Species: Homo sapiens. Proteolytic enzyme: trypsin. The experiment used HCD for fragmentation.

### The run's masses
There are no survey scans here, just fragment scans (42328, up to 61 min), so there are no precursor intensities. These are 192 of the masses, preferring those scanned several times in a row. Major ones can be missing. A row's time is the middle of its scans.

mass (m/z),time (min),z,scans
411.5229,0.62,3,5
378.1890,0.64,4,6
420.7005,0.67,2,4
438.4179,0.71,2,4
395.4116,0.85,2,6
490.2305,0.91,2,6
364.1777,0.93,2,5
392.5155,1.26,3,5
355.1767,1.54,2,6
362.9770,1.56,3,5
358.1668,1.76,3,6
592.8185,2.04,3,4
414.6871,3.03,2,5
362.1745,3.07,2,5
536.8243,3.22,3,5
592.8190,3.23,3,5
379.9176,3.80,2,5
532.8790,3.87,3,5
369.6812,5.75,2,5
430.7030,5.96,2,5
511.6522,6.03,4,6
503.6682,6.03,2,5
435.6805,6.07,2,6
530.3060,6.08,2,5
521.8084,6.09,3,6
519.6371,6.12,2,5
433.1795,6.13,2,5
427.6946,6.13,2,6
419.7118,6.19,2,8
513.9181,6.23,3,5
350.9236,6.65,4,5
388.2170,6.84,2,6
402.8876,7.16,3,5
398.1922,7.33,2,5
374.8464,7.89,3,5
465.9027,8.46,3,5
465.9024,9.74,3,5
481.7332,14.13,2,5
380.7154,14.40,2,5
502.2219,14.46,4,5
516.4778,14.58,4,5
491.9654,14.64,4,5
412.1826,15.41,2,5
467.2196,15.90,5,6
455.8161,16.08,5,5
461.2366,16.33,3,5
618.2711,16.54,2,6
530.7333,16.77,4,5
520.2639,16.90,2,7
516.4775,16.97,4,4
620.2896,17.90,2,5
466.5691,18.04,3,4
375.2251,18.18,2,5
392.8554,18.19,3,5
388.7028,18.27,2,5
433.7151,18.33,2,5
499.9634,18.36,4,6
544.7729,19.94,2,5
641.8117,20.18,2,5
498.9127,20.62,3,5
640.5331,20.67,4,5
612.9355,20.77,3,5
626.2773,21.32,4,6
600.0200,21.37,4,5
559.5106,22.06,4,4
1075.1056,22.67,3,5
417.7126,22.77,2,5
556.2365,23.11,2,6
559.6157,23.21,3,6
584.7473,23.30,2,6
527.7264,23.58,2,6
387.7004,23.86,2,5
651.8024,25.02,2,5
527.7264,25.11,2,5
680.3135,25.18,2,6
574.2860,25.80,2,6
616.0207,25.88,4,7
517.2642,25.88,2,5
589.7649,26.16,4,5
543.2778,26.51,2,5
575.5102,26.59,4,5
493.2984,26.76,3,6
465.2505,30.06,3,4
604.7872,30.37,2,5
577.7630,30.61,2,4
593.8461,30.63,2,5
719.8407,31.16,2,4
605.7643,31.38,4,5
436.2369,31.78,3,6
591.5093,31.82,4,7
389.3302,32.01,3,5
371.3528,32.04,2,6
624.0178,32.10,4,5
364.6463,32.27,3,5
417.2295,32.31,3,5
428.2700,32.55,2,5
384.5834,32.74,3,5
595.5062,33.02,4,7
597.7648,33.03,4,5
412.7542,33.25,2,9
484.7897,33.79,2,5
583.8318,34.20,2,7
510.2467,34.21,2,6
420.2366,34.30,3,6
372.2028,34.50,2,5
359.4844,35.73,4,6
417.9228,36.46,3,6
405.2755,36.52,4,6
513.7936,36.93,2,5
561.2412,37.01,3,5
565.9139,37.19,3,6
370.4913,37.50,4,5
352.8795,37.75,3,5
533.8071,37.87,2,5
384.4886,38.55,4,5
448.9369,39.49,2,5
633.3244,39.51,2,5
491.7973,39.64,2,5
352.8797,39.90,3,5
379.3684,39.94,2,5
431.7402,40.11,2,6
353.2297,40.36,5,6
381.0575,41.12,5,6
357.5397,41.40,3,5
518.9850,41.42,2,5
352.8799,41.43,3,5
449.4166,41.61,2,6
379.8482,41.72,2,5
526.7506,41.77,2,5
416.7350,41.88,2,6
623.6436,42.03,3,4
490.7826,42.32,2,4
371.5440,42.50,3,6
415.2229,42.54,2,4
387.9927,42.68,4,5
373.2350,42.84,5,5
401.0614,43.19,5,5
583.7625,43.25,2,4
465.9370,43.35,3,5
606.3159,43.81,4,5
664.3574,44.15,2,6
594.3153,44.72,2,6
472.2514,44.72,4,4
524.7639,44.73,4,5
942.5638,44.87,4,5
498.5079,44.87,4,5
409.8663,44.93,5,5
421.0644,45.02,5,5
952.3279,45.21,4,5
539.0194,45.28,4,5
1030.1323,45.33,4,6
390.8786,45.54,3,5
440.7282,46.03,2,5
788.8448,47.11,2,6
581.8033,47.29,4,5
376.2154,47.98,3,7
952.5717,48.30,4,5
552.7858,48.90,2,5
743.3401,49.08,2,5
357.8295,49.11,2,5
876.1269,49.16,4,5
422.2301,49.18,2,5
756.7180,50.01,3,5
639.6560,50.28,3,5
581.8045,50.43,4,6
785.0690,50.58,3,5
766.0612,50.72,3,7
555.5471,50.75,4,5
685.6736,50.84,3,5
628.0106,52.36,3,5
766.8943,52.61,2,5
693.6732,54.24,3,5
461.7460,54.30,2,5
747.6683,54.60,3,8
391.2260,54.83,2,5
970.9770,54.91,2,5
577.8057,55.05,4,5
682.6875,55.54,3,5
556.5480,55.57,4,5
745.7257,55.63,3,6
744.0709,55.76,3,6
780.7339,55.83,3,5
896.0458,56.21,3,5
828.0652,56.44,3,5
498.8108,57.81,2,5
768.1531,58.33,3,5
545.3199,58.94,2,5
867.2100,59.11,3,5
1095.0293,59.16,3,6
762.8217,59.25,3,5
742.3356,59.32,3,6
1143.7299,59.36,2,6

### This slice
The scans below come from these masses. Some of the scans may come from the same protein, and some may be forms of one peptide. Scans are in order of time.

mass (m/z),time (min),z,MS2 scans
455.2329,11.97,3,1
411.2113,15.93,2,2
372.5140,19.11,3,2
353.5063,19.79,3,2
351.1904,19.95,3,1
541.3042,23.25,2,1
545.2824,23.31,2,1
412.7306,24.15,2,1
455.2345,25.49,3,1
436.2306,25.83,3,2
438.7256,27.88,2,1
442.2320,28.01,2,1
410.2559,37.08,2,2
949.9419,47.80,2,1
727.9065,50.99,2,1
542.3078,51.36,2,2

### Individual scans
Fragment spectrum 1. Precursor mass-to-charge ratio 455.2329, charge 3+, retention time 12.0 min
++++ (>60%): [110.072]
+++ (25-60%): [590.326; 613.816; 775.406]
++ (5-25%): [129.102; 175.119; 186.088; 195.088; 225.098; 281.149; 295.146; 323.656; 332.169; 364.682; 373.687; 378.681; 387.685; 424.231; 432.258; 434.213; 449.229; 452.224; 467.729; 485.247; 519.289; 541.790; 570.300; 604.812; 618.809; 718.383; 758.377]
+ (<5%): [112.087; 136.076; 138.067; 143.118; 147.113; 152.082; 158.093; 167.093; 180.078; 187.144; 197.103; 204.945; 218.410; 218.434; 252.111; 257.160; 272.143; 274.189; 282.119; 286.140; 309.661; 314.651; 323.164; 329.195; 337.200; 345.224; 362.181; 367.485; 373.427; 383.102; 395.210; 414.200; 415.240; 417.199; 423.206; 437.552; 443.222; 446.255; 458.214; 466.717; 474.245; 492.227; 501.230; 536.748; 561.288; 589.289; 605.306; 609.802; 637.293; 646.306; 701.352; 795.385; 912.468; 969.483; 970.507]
What it could be:
- HSGIGHGQASSAVR (99%)
Protein: Filaggrin (FLG, P20930), a common contaminant
Annotated peaks: y1 at 175.119, y2 at 274.189, y3 at 345.224, y4 at 432.258, y5 at 519.289, y6 at 590.326, y7 at 718.383, y8 at 775.406, y9 at 912.468, y10 at 969.483, y10^2 at 485.247, y11^2 at 541.790, y12^2 at 570.300, y13^2 at 613.816, b2 at 225.098, b3 at 282.119, b4 at 395.210, b5 at 452.224, b6 at 589.289, b6^2 at 295.146, b7 at 646.306, b7^2 at 323.656, b8^2 at 387.685, b9^2 at 423.206, b10^2 at 466.717, y1-NH3 at 158.093, y2-NH3 at 257.160, y7-NH3 at 701.352, y8-NH3 at 758.377, y12-H2O^2 at 561.288, y13-H2O^2 at 604.812, y13-NH3^2 at 605.306, b5-H2O at 434.213, b6-H2O^2 at 286.140, b7-H2O^2 at 314.651, b8-H2O^2 at 378.681, b9-H2O^2 at 414.200, b10-NH3^2 at 458.214, b11-H2O^2 at 501.230, b12-H2O^2 at 536.748, a2 at 197.103, a5 at 424.231, precursor-H2O^3 at 449.229, internal GH-CO at 167.093, internal GQ at 186.088, internal GH at 195.088, internal GHG at 252.111, immonium H at 110.072, immonium R-NH3 at 112.087

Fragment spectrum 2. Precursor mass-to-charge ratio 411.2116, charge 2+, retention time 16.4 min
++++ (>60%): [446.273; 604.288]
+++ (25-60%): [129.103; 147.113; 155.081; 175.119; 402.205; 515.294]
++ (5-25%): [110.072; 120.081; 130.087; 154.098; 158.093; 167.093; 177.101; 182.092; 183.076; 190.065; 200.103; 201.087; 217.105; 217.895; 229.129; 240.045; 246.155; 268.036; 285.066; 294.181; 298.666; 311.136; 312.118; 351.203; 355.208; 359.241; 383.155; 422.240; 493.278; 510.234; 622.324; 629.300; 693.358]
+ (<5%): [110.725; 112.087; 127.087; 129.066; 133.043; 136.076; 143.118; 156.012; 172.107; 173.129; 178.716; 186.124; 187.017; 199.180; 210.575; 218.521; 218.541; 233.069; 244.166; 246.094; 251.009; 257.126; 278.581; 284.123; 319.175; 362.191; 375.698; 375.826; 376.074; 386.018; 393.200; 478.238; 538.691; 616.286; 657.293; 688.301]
What it could be:
- QAEAAGFK (99%)
Protein: Intraflagellar transport protein 56 (IFT56, A0AVF1)
Annotated peaks: y1 at 147.113, y2 at 294.181, y3 at 351.203, y4 at 422.240, y5 at 493.278, y6 at 622.324, y7 at 693.358, b2 at 200.103, y1-H2O at 129.103, y1-NH3 at 130.087, b2-H2O at 182.092, b2-NH3 at 183.076, b3-H2O at 311.136, b3-NH3 at 312.118, b4-NH3 at 383.155, b6-H2O at 510.234, b7-H2O at 657.293, a2 at 172.107, precursor-H2O^2 at 402.205, immonium F at 120.081

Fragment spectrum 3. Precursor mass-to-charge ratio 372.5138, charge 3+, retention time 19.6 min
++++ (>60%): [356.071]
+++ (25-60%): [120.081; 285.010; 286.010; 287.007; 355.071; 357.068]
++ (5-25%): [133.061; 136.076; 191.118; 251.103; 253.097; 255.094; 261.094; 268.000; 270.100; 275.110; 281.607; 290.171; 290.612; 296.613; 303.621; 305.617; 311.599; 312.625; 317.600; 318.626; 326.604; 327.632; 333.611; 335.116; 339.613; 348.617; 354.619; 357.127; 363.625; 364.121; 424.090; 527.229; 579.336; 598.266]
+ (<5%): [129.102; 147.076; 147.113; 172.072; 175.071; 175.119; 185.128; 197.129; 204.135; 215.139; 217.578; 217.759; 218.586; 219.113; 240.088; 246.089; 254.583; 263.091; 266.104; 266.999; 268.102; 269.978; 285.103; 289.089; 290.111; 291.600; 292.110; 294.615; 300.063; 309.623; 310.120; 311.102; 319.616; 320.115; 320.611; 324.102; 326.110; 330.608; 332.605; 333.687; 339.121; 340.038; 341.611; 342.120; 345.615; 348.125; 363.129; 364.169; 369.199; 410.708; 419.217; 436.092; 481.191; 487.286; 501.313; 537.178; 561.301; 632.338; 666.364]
What it could be:
- DYGNSPLH(+57.02)R (40%)
Protein: Polypyrimidine tract-binding protein 1 (PTBP1, P26599), if the peptide is right
Annotated peaks: y1 at 175.119, y2 at 369.199, y4 at 579.336, y4^2 at 290.171, y5 at 666.364, y5^2 at 333.687, y7^2 at 419.217, y7-NH3^2 at 410.708, a2 at 251.103, immonium Y at 136.076

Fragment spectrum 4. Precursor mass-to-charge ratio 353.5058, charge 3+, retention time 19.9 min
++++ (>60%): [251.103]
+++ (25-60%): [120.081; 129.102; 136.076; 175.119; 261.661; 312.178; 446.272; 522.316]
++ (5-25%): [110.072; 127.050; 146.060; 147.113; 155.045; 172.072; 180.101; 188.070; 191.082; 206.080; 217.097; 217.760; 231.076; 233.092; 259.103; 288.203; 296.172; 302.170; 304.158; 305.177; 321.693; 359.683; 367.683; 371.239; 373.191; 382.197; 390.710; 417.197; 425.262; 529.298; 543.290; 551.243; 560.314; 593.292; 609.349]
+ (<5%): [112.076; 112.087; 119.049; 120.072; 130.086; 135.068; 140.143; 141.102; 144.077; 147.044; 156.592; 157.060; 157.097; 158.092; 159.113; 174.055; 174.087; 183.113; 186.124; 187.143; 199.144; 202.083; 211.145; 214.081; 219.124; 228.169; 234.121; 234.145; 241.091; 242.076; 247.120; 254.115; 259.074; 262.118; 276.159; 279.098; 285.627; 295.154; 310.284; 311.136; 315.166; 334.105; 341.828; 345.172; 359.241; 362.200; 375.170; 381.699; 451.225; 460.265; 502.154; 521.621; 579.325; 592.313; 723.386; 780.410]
What it could be:
- DYGNSPLHR (99%)
Protein: Polypyrimidine tract-binding protein 1 (PTBP1, P26599)
Annotated peaks: y1 at 175.119, y2 at 312.178, y2^2 at 156.592, y3 at 425.262, y4 at 522.316, y4^2 at 261.661, y5 at 609.349, y5^2 at 305.177, y6 at 723.386, y6^2 at 362.200, y7 at 780.410, y7^2 at 390.710, b2 at 279.098, y1-NH3 at 158.092, y2-NH3 at 295.154, y5-H2O^2 at 296.172, y7-NH3^2 at 382.197, a2 at 251.103, internal GN-CO at 144.077, internal GN at 172.072, internal NS-CO at 174.087, internal NS at 202.083, internal PL at 211.145, internal GNS-H2O at 241.091, internal GNS at 259.103, immonium H at 110.072, immonium R-NH3 at 112.087, immonium Y at 136.076

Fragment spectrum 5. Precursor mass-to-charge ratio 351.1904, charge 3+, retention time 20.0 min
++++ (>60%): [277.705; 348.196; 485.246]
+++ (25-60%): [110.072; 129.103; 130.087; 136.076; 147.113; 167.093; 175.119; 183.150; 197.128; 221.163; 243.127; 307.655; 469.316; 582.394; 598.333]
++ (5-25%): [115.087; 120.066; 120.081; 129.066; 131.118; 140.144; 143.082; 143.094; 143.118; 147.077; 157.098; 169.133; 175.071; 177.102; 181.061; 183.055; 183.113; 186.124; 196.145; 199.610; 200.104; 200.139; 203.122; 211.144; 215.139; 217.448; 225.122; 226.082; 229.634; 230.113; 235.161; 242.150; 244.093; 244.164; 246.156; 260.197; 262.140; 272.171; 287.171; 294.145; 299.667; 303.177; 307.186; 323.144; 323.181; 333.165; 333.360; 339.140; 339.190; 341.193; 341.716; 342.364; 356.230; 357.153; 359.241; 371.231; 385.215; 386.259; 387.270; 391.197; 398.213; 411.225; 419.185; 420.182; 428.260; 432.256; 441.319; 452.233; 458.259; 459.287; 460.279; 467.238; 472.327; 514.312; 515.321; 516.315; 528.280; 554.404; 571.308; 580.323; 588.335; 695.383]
What it could be:
- ENLPISGH(+57.02)K (90%)
Protein: Filaggrin (FLG, P20930), a common contaminant
Annotated peaks: y1 at 147.113, y2 at 341.193, y3 at 398.213, y3^2 at 199.610, y4 at 485.246, y4^2 at 243.127, y5 at 598.333, y5^2 at 299.667, y6 at 695.383, y6^2 at 348.196, b2 at 244.093, y1-H2O at 129.103, y1-NH3 at 130.087, y2-H2O at 323.181, y4-H2O at 467.238, y5-H2O at 580.323, y6-H2O^2 at 339.190, b2-H2O at 226.082, internal SGH(+57.02) at 339.140, immonium H at 110.072

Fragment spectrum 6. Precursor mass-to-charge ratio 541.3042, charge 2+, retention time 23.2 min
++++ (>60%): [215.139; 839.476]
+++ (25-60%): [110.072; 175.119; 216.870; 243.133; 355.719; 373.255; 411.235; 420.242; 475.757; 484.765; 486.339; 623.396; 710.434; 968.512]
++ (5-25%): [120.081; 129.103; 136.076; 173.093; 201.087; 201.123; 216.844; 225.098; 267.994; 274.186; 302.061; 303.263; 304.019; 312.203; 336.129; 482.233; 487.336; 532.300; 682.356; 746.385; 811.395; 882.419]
What it could be:
- IESEIHVVR (90%)
Protein: Leucine-rich repeat-containing protein 63 (LRRC63, Q05C16)
Annotated peaks: y1 at 175.119, y2 at 274.186, y3 at 373.255, y5 at 623.396, y5^2 at 312.203, y7 at 839.476, y7^2 at 420.242, y8 at 968.512, y8^2 at 484.765, b2 at 243.133, y7-H2O^2 at 411.235, y8-H2O^2 at 475.757, a2 at 215.139, precursor-H2O^2 at 532.300, immonium H at 110.072

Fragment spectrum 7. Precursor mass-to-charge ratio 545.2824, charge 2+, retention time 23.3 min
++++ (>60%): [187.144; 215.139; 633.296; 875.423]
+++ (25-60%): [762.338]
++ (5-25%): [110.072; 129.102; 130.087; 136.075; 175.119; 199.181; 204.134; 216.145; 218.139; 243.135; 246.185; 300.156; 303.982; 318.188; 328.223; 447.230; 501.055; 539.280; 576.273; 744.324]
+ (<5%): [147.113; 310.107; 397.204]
What it could be:
- TLLEAE(+57.02)NSR (65%)
- TLLE(+57.02)AENSR (5%)
The doubt is over which residue is modified.
Protein: Nestin (NES, P48681), if the peptide is right
Annotated peaks, taking the likeliest candidate: y1 at 175.119, y5 at 633.296, y6 at 762.338, y7 at 875.423, b2 at 215.139, b3 at 328.223, y6-H2O at 744.324, a2 at 187.144, internal LE at 243.135

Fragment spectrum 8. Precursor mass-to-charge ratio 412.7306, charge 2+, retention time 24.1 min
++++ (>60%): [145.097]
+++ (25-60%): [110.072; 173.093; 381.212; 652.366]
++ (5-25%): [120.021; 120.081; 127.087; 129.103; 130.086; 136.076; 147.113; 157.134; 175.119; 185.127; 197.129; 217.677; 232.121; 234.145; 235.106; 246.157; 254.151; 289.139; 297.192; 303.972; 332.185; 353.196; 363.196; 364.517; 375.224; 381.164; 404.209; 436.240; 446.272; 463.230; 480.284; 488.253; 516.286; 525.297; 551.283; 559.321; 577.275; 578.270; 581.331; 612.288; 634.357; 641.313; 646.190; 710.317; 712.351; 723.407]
What it could be:
- TAATVFSK (99%)
Protein: Hyccin (HYCC1, Q9BYI3)
Annotated peaks: y1 at 147.113, y2 at 234.145, y3 at 381.212, y4 at 480.284, y5 at 581.331, y6 at 652.366, y7 at 723.407, b2 at 173.093, y1-H2O at 129.103, y1-NH3 at 130.086, y6-H2O at 634.357, y7-H2O^2 at 353.196, a2 at 145.097, internal FS at 235.106, immonium F at 120.081

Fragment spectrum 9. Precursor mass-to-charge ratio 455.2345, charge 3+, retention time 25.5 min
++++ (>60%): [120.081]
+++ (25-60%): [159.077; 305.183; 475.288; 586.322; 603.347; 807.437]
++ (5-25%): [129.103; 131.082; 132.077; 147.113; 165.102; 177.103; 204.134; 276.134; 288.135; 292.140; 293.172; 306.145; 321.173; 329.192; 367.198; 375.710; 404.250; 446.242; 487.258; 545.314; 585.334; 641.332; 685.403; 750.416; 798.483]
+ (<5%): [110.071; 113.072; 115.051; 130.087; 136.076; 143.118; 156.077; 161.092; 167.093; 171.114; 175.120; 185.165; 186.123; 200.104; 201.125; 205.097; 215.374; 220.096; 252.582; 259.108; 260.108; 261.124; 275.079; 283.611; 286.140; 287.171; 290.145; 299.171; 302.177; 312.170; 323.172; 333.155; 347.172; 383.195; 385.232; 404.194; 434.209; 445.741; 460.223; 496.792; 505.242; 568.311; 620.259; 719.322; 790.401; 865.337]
What it could be:
- NC(+57.02)PH(+57.02)IVVGTPGR (40%)
Protein: Spliceosome RNA helicase DDX39B (DDX39B, Q13838), if the peptide is right
Annotated peaks: y1 at 175.120, y3 at 329.192, y3^2 at 165.102, y5 at 487.258, y6 at 586.322, y7 at 685.403, y8 at 798.483, y9^2 at 496.792, y10^2 at 545.314, b2 at 275.079, b4^2 at 283.611, y3-NH3 at 312.170, y6-H2O at 568.311, immonium H at 110.071

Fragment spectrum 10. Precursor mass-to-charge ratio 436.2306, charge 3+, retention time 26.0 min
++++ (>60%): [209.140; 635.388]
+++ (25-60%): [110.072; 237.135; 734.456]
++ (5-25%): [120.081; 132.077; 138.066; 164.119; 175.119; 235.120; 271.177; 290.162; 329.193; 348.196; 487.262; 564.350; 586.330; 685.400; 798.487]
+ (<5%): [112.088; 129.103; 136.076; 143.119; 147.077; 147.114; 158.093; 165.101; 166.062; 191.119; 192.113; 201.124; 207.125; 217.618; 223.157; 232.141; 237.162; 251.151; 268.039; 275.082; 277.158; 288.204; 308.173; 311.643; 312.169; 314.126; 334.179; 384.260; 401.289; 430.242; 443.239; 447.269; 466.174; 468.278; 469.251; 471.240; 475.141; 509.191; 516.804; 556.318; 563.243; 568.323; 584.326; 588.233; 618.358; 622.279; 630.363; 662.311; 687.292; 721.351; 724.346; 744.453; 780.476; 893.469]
What it could be:
- NC(+57.02)PHIVVGTPGR (99%)
Protein: Spliceosome RNA helicase DDX39B (DDX39B, Q13838)
Annotated peaks: y1 at 175.119, y2 at 232.141, y3 at 329.193, y3^2 at 165.101, y4 at 430.242, y5 at 487.262, y6 at 586.330, y7 at 685.400, y8 at 798.487, y9^2 at 468.278, y10^2 at 516.804, b2 at 275.082, b4 at 509.191, b5 at 622.279, b5^2 at 311.643, b6 at 721.351, y1-NH3 at 158.093, y3-NH3 at 312.169, y5-H2O at 469.251, y6-H2O at 568.323, y8-H2O at 780.476, immonium H at 110.072, immonium R-NH3 at 112.088

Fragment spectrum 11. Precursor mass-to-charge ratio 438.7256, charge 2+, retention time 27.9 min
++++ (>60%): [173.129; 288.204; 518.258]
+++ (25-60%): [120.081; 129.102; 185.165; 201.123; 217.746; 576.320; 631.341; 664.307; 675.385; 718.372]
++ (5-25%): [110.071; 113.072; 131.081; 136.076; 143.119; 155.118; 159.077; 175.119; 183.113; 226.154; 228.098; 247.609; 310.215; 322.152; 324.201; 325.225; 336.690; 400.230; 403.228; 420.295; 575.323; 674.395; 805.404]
What it could be:
- ASSLDDLR (99%)
Protein: 28S rRNA (cytosine-C(5))-methyltransferase (NSUN5, Q96P11)
Annotated peaks: y1 at 175.119, y2 at 288.204, y3 at 403.228, y4 at 518.258, y5 at 631.341, y6 at 718.372, y7 at 805.404, b2 at 159.077, b3-H2O at 228.098, a2 at 131.081

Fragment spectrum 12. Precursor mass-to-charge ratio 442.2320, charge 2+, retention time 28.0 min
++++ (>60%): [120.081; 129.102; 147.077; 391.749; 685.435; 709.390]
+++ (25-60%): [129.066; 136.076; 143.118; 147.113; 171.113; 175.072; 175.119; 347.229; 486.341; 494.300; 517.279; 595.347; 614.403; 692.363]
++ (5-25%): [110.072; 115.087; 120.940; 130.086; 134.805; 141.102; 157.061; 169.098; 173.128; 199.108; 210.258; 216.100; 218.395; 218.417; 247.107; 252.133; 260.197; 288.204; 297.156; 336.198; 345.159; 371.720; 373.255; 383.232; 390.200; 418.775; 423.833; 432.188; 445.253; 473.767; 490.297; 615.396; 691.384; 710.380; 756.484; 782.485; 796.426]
What it could be:
- SSNTFSIK (99%)
Protein: Probable ATP-dependent RNA helicase DDX49 (DDX49, Q9Y6V7)
Annotated peaks: y1 at 147.113, y2 at 260.197, y3 at 347.229, y4 at 494.300, y5 at 595.347, y6 at 709.390, y7 at 796.426, b2 at 175.072, y1-H2O at 129.102, y1-NH3 at 130.086, y6-H2O at 691.384, y6-NH3 at 692.363, y7-NH3^2 at 390.200, b2-H2O at 157.061, a2 at 147.077, immonium F at 120.081

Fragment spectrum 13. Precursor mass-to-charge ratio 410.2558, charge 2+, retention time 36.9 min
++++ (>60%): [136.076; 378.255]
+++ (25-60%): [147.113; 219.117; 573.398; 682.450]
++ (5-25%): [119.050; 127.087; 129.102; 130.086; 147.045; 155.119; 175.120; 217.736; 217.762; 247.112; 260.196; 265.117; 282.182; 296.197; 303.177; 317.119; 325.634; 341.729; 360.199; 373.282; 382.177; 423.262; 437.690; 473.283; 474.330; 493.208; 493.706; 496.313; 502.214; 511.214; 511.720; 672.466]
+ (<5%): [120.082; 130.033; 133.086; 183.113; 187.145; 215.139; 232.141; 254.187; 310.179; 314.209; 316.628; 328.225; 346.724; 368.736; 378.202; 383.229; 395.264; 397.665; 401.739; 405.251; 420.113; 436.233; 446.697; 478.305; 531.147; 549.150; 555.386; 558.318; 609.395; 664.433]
What it could be:
- M(+15.99)VLLSLK (98%)
Protein: Protein FAM135B (FAM135B, Q49AJ0)
Annotated peaks: y1 at 147.113, y2 at 260.196, y5 at 573.398, y6 at 672.466, b2 at 247.112, b3 at 360.199, b4 at 473.283, y1-H2O at 129.102, y1-NH3 at 130.086, y5-H2O at 555.386, y6-NH3^2 at 328.225, b2-CH4SO at 183.113, b3-CH4SO at 296.197, b5-CH4SO at 496.313, b6-CH4SO at 609.395, a2 at 219.117, precursor-CH4SO^2 at 378.255, precursor-NH3^2 at 401.739, internal LLS at 314.209

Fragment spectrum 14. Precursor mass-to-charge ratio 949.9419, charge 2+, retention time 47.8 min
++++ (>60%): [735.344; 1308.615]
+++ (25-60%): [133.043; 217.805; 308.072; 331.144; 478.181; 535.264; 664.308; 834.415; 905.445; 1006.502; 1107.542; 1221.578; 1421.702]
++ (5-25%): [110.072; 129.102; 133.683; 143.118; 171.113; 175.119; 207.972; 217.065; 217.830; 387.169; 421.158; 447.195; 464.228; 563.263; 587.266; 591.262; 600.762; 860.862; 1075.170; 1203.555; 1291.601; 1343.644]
What it could be:
- AVC(+57.02)M(+15.99)LSNTTAVAEAW(+31.99)AR (85%)
Protein: Tubulin alpha-1C chain (TUBA1C, Q9BQE3)
Annotated peaks: y1 at 175.119, y3 at 464.228, y4 at 535.264, y5 at 664.308, y6 at 735.344, y7 at 834.415, y8 at 905.445, y9 at 1006.502, y10 at 1107.542, y11 at 1221.578, y12 at 1308.615, y13 at 1421.702, b2 at 171.113, b3 at 331.144, b4 at 478.181, b5 at 591.262, y3-NH3 at 447.195, y11-H2O at 1203.555, y12-NH3 at 1291.601, a2 at 143.118, internal C(+57.02)M(+15.99) at 308.072, internal C(+57.02)M(+15.99)L at 421.158, immonium C(cam) at 133.043

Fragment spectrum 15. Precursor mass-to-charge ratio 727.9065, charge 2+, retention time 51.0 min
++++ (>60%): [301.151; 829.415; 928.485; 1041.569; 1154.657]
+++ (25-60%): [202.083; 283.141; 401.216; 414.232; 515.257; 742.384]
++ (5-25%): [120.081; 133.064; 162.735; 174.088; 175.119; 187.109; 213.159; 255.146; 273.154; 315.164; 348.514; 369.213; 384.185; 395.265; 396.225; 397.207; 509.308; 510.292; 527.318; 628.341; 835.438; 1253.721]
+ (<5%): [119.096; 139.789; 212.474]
What it could be:
- NSVLLVSNLNPER (99%)
Protein: Polypyrimidine tract-binding protein 1 (PTBP1, P26599)
Annotated peaks: y1 at 175.119, y3 at 401.216, y4 at 515.257, y5 at 628.341, y6 at 742.384, y7 at 829.415, y8 at 928.485, y9 at 1041.569, y10 at 1154.657, y11 at 1253.721, b2 at 202.083, b3 at 301.151, b4 at 414.232, b5 at 527.318, y3-NH3 at 384.185, b3-H2O at 283.141, b4-H2O at 396.225, b4-NH3 at 397.207, b5-H2O at 509.308, b5-NH3 at 510.292, a2 at 174.088, a3 at 273.154, internal SV at 187.109, internal VL at 213.159, internal SNL at 315.164

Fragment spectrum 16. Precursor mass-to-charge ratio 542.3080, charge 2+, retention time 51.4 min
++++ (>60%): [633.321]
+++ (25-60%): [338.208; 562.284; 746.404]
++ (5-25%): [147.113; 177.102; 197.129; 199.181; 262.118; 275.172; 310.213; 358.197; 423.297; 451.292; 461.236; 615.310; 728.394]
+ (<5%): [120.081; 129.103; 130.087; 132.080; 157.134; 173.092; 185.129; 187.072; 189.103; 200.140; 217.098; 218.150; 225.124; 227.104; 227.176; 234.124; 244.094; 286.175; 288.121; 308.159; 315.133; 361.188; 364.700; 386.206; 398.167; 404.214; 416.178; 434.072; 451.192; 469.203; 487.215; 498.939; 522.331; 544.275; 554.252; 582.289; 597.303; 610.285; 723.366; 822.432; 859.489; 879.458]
What it could be:
- (-17.03)-QLIIDLETR (75%)
Protein: Caspase-9 (CASP9, P55211), if the peptide is right
Annotated peaks: y5 at 633.321, y6 at 746.404, y7 at 859.489, b2 at 225.124, b3 at 338.208, b4 at 451.292, y5-H2O at 615.310, y5-H2O^2 at 308.159, y6-H2O at 728.394, y6-H2O^2 at 364.700, a2 at 197.129, a3 at 310.213, a4 at 423.297, internal LI-CO at 199.181, internal LI at 227.176

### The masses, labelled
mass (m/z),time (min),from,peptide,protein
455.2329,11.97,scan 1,HSGIGHGQASSAVR,"FLG, a contaminant"
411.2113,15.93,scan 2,QAEAAGFK,IFT56
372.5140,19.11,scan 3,DYGNSPLH(+57.02)R (only a guess),"PTBP1, if the peptide is right"
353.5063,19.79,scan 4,DYGNSPLHR,PTBP1
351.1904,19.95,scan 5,ENLPISGH(+57.02)K,"FLG, a contaminant"
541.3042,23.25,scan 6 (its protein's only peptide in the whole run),IESEIHVVR,LRRC63 (rests on one peptide)
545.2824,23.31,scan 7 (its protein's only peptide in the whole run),TLLEAE(+57.02)NSR (uncertain),"NES, if the peptide is right (rests on one peptide)"
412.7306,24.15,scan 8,TAATVFSK,HYCC1
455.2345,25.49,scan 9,NC(+57.02)PH(+57.02)IVVGTPGR (only a guess),"DDX39B, if the peptide is right"
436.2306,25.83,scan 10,NC(+57.02)PHIVVGTPGR,DDX39B
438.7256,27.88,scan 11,ASSLDDLR,NSUN5
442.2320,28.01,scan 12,SSNTFSIK,DDX49
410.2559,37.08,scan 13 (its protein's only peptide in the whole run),M(+15.99)VLLSLK,FAM135B (rests on one peptide)
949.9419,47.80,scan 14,AVC(+57.02)M(+15.99)LSNTTAVAEAW(+31.99)AR,TUBA1C
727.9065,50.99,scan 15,NSVLLVSNLNPER,PTBP1
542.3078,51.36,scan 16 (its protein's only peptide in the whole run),(-17.03)-QLIIDLETR (uncertain),"CASP9, if the peptide is right (rests on one peptide)"

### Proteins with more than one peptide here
- Scans 1 and 5: 2 peptides of Filaggrin (FLG, P20930), a common contaminant. These scans cover residues 92-100 and 2019-2032 of its 4061 residues.
- Scans 4 and 15: 2 peptides of Polypyrimidine tract-binding protein 1 (PTBP1, P26599). These scans cover residues 362-374 and 455-463 of its 557 residues. Scan 3 may belong here too.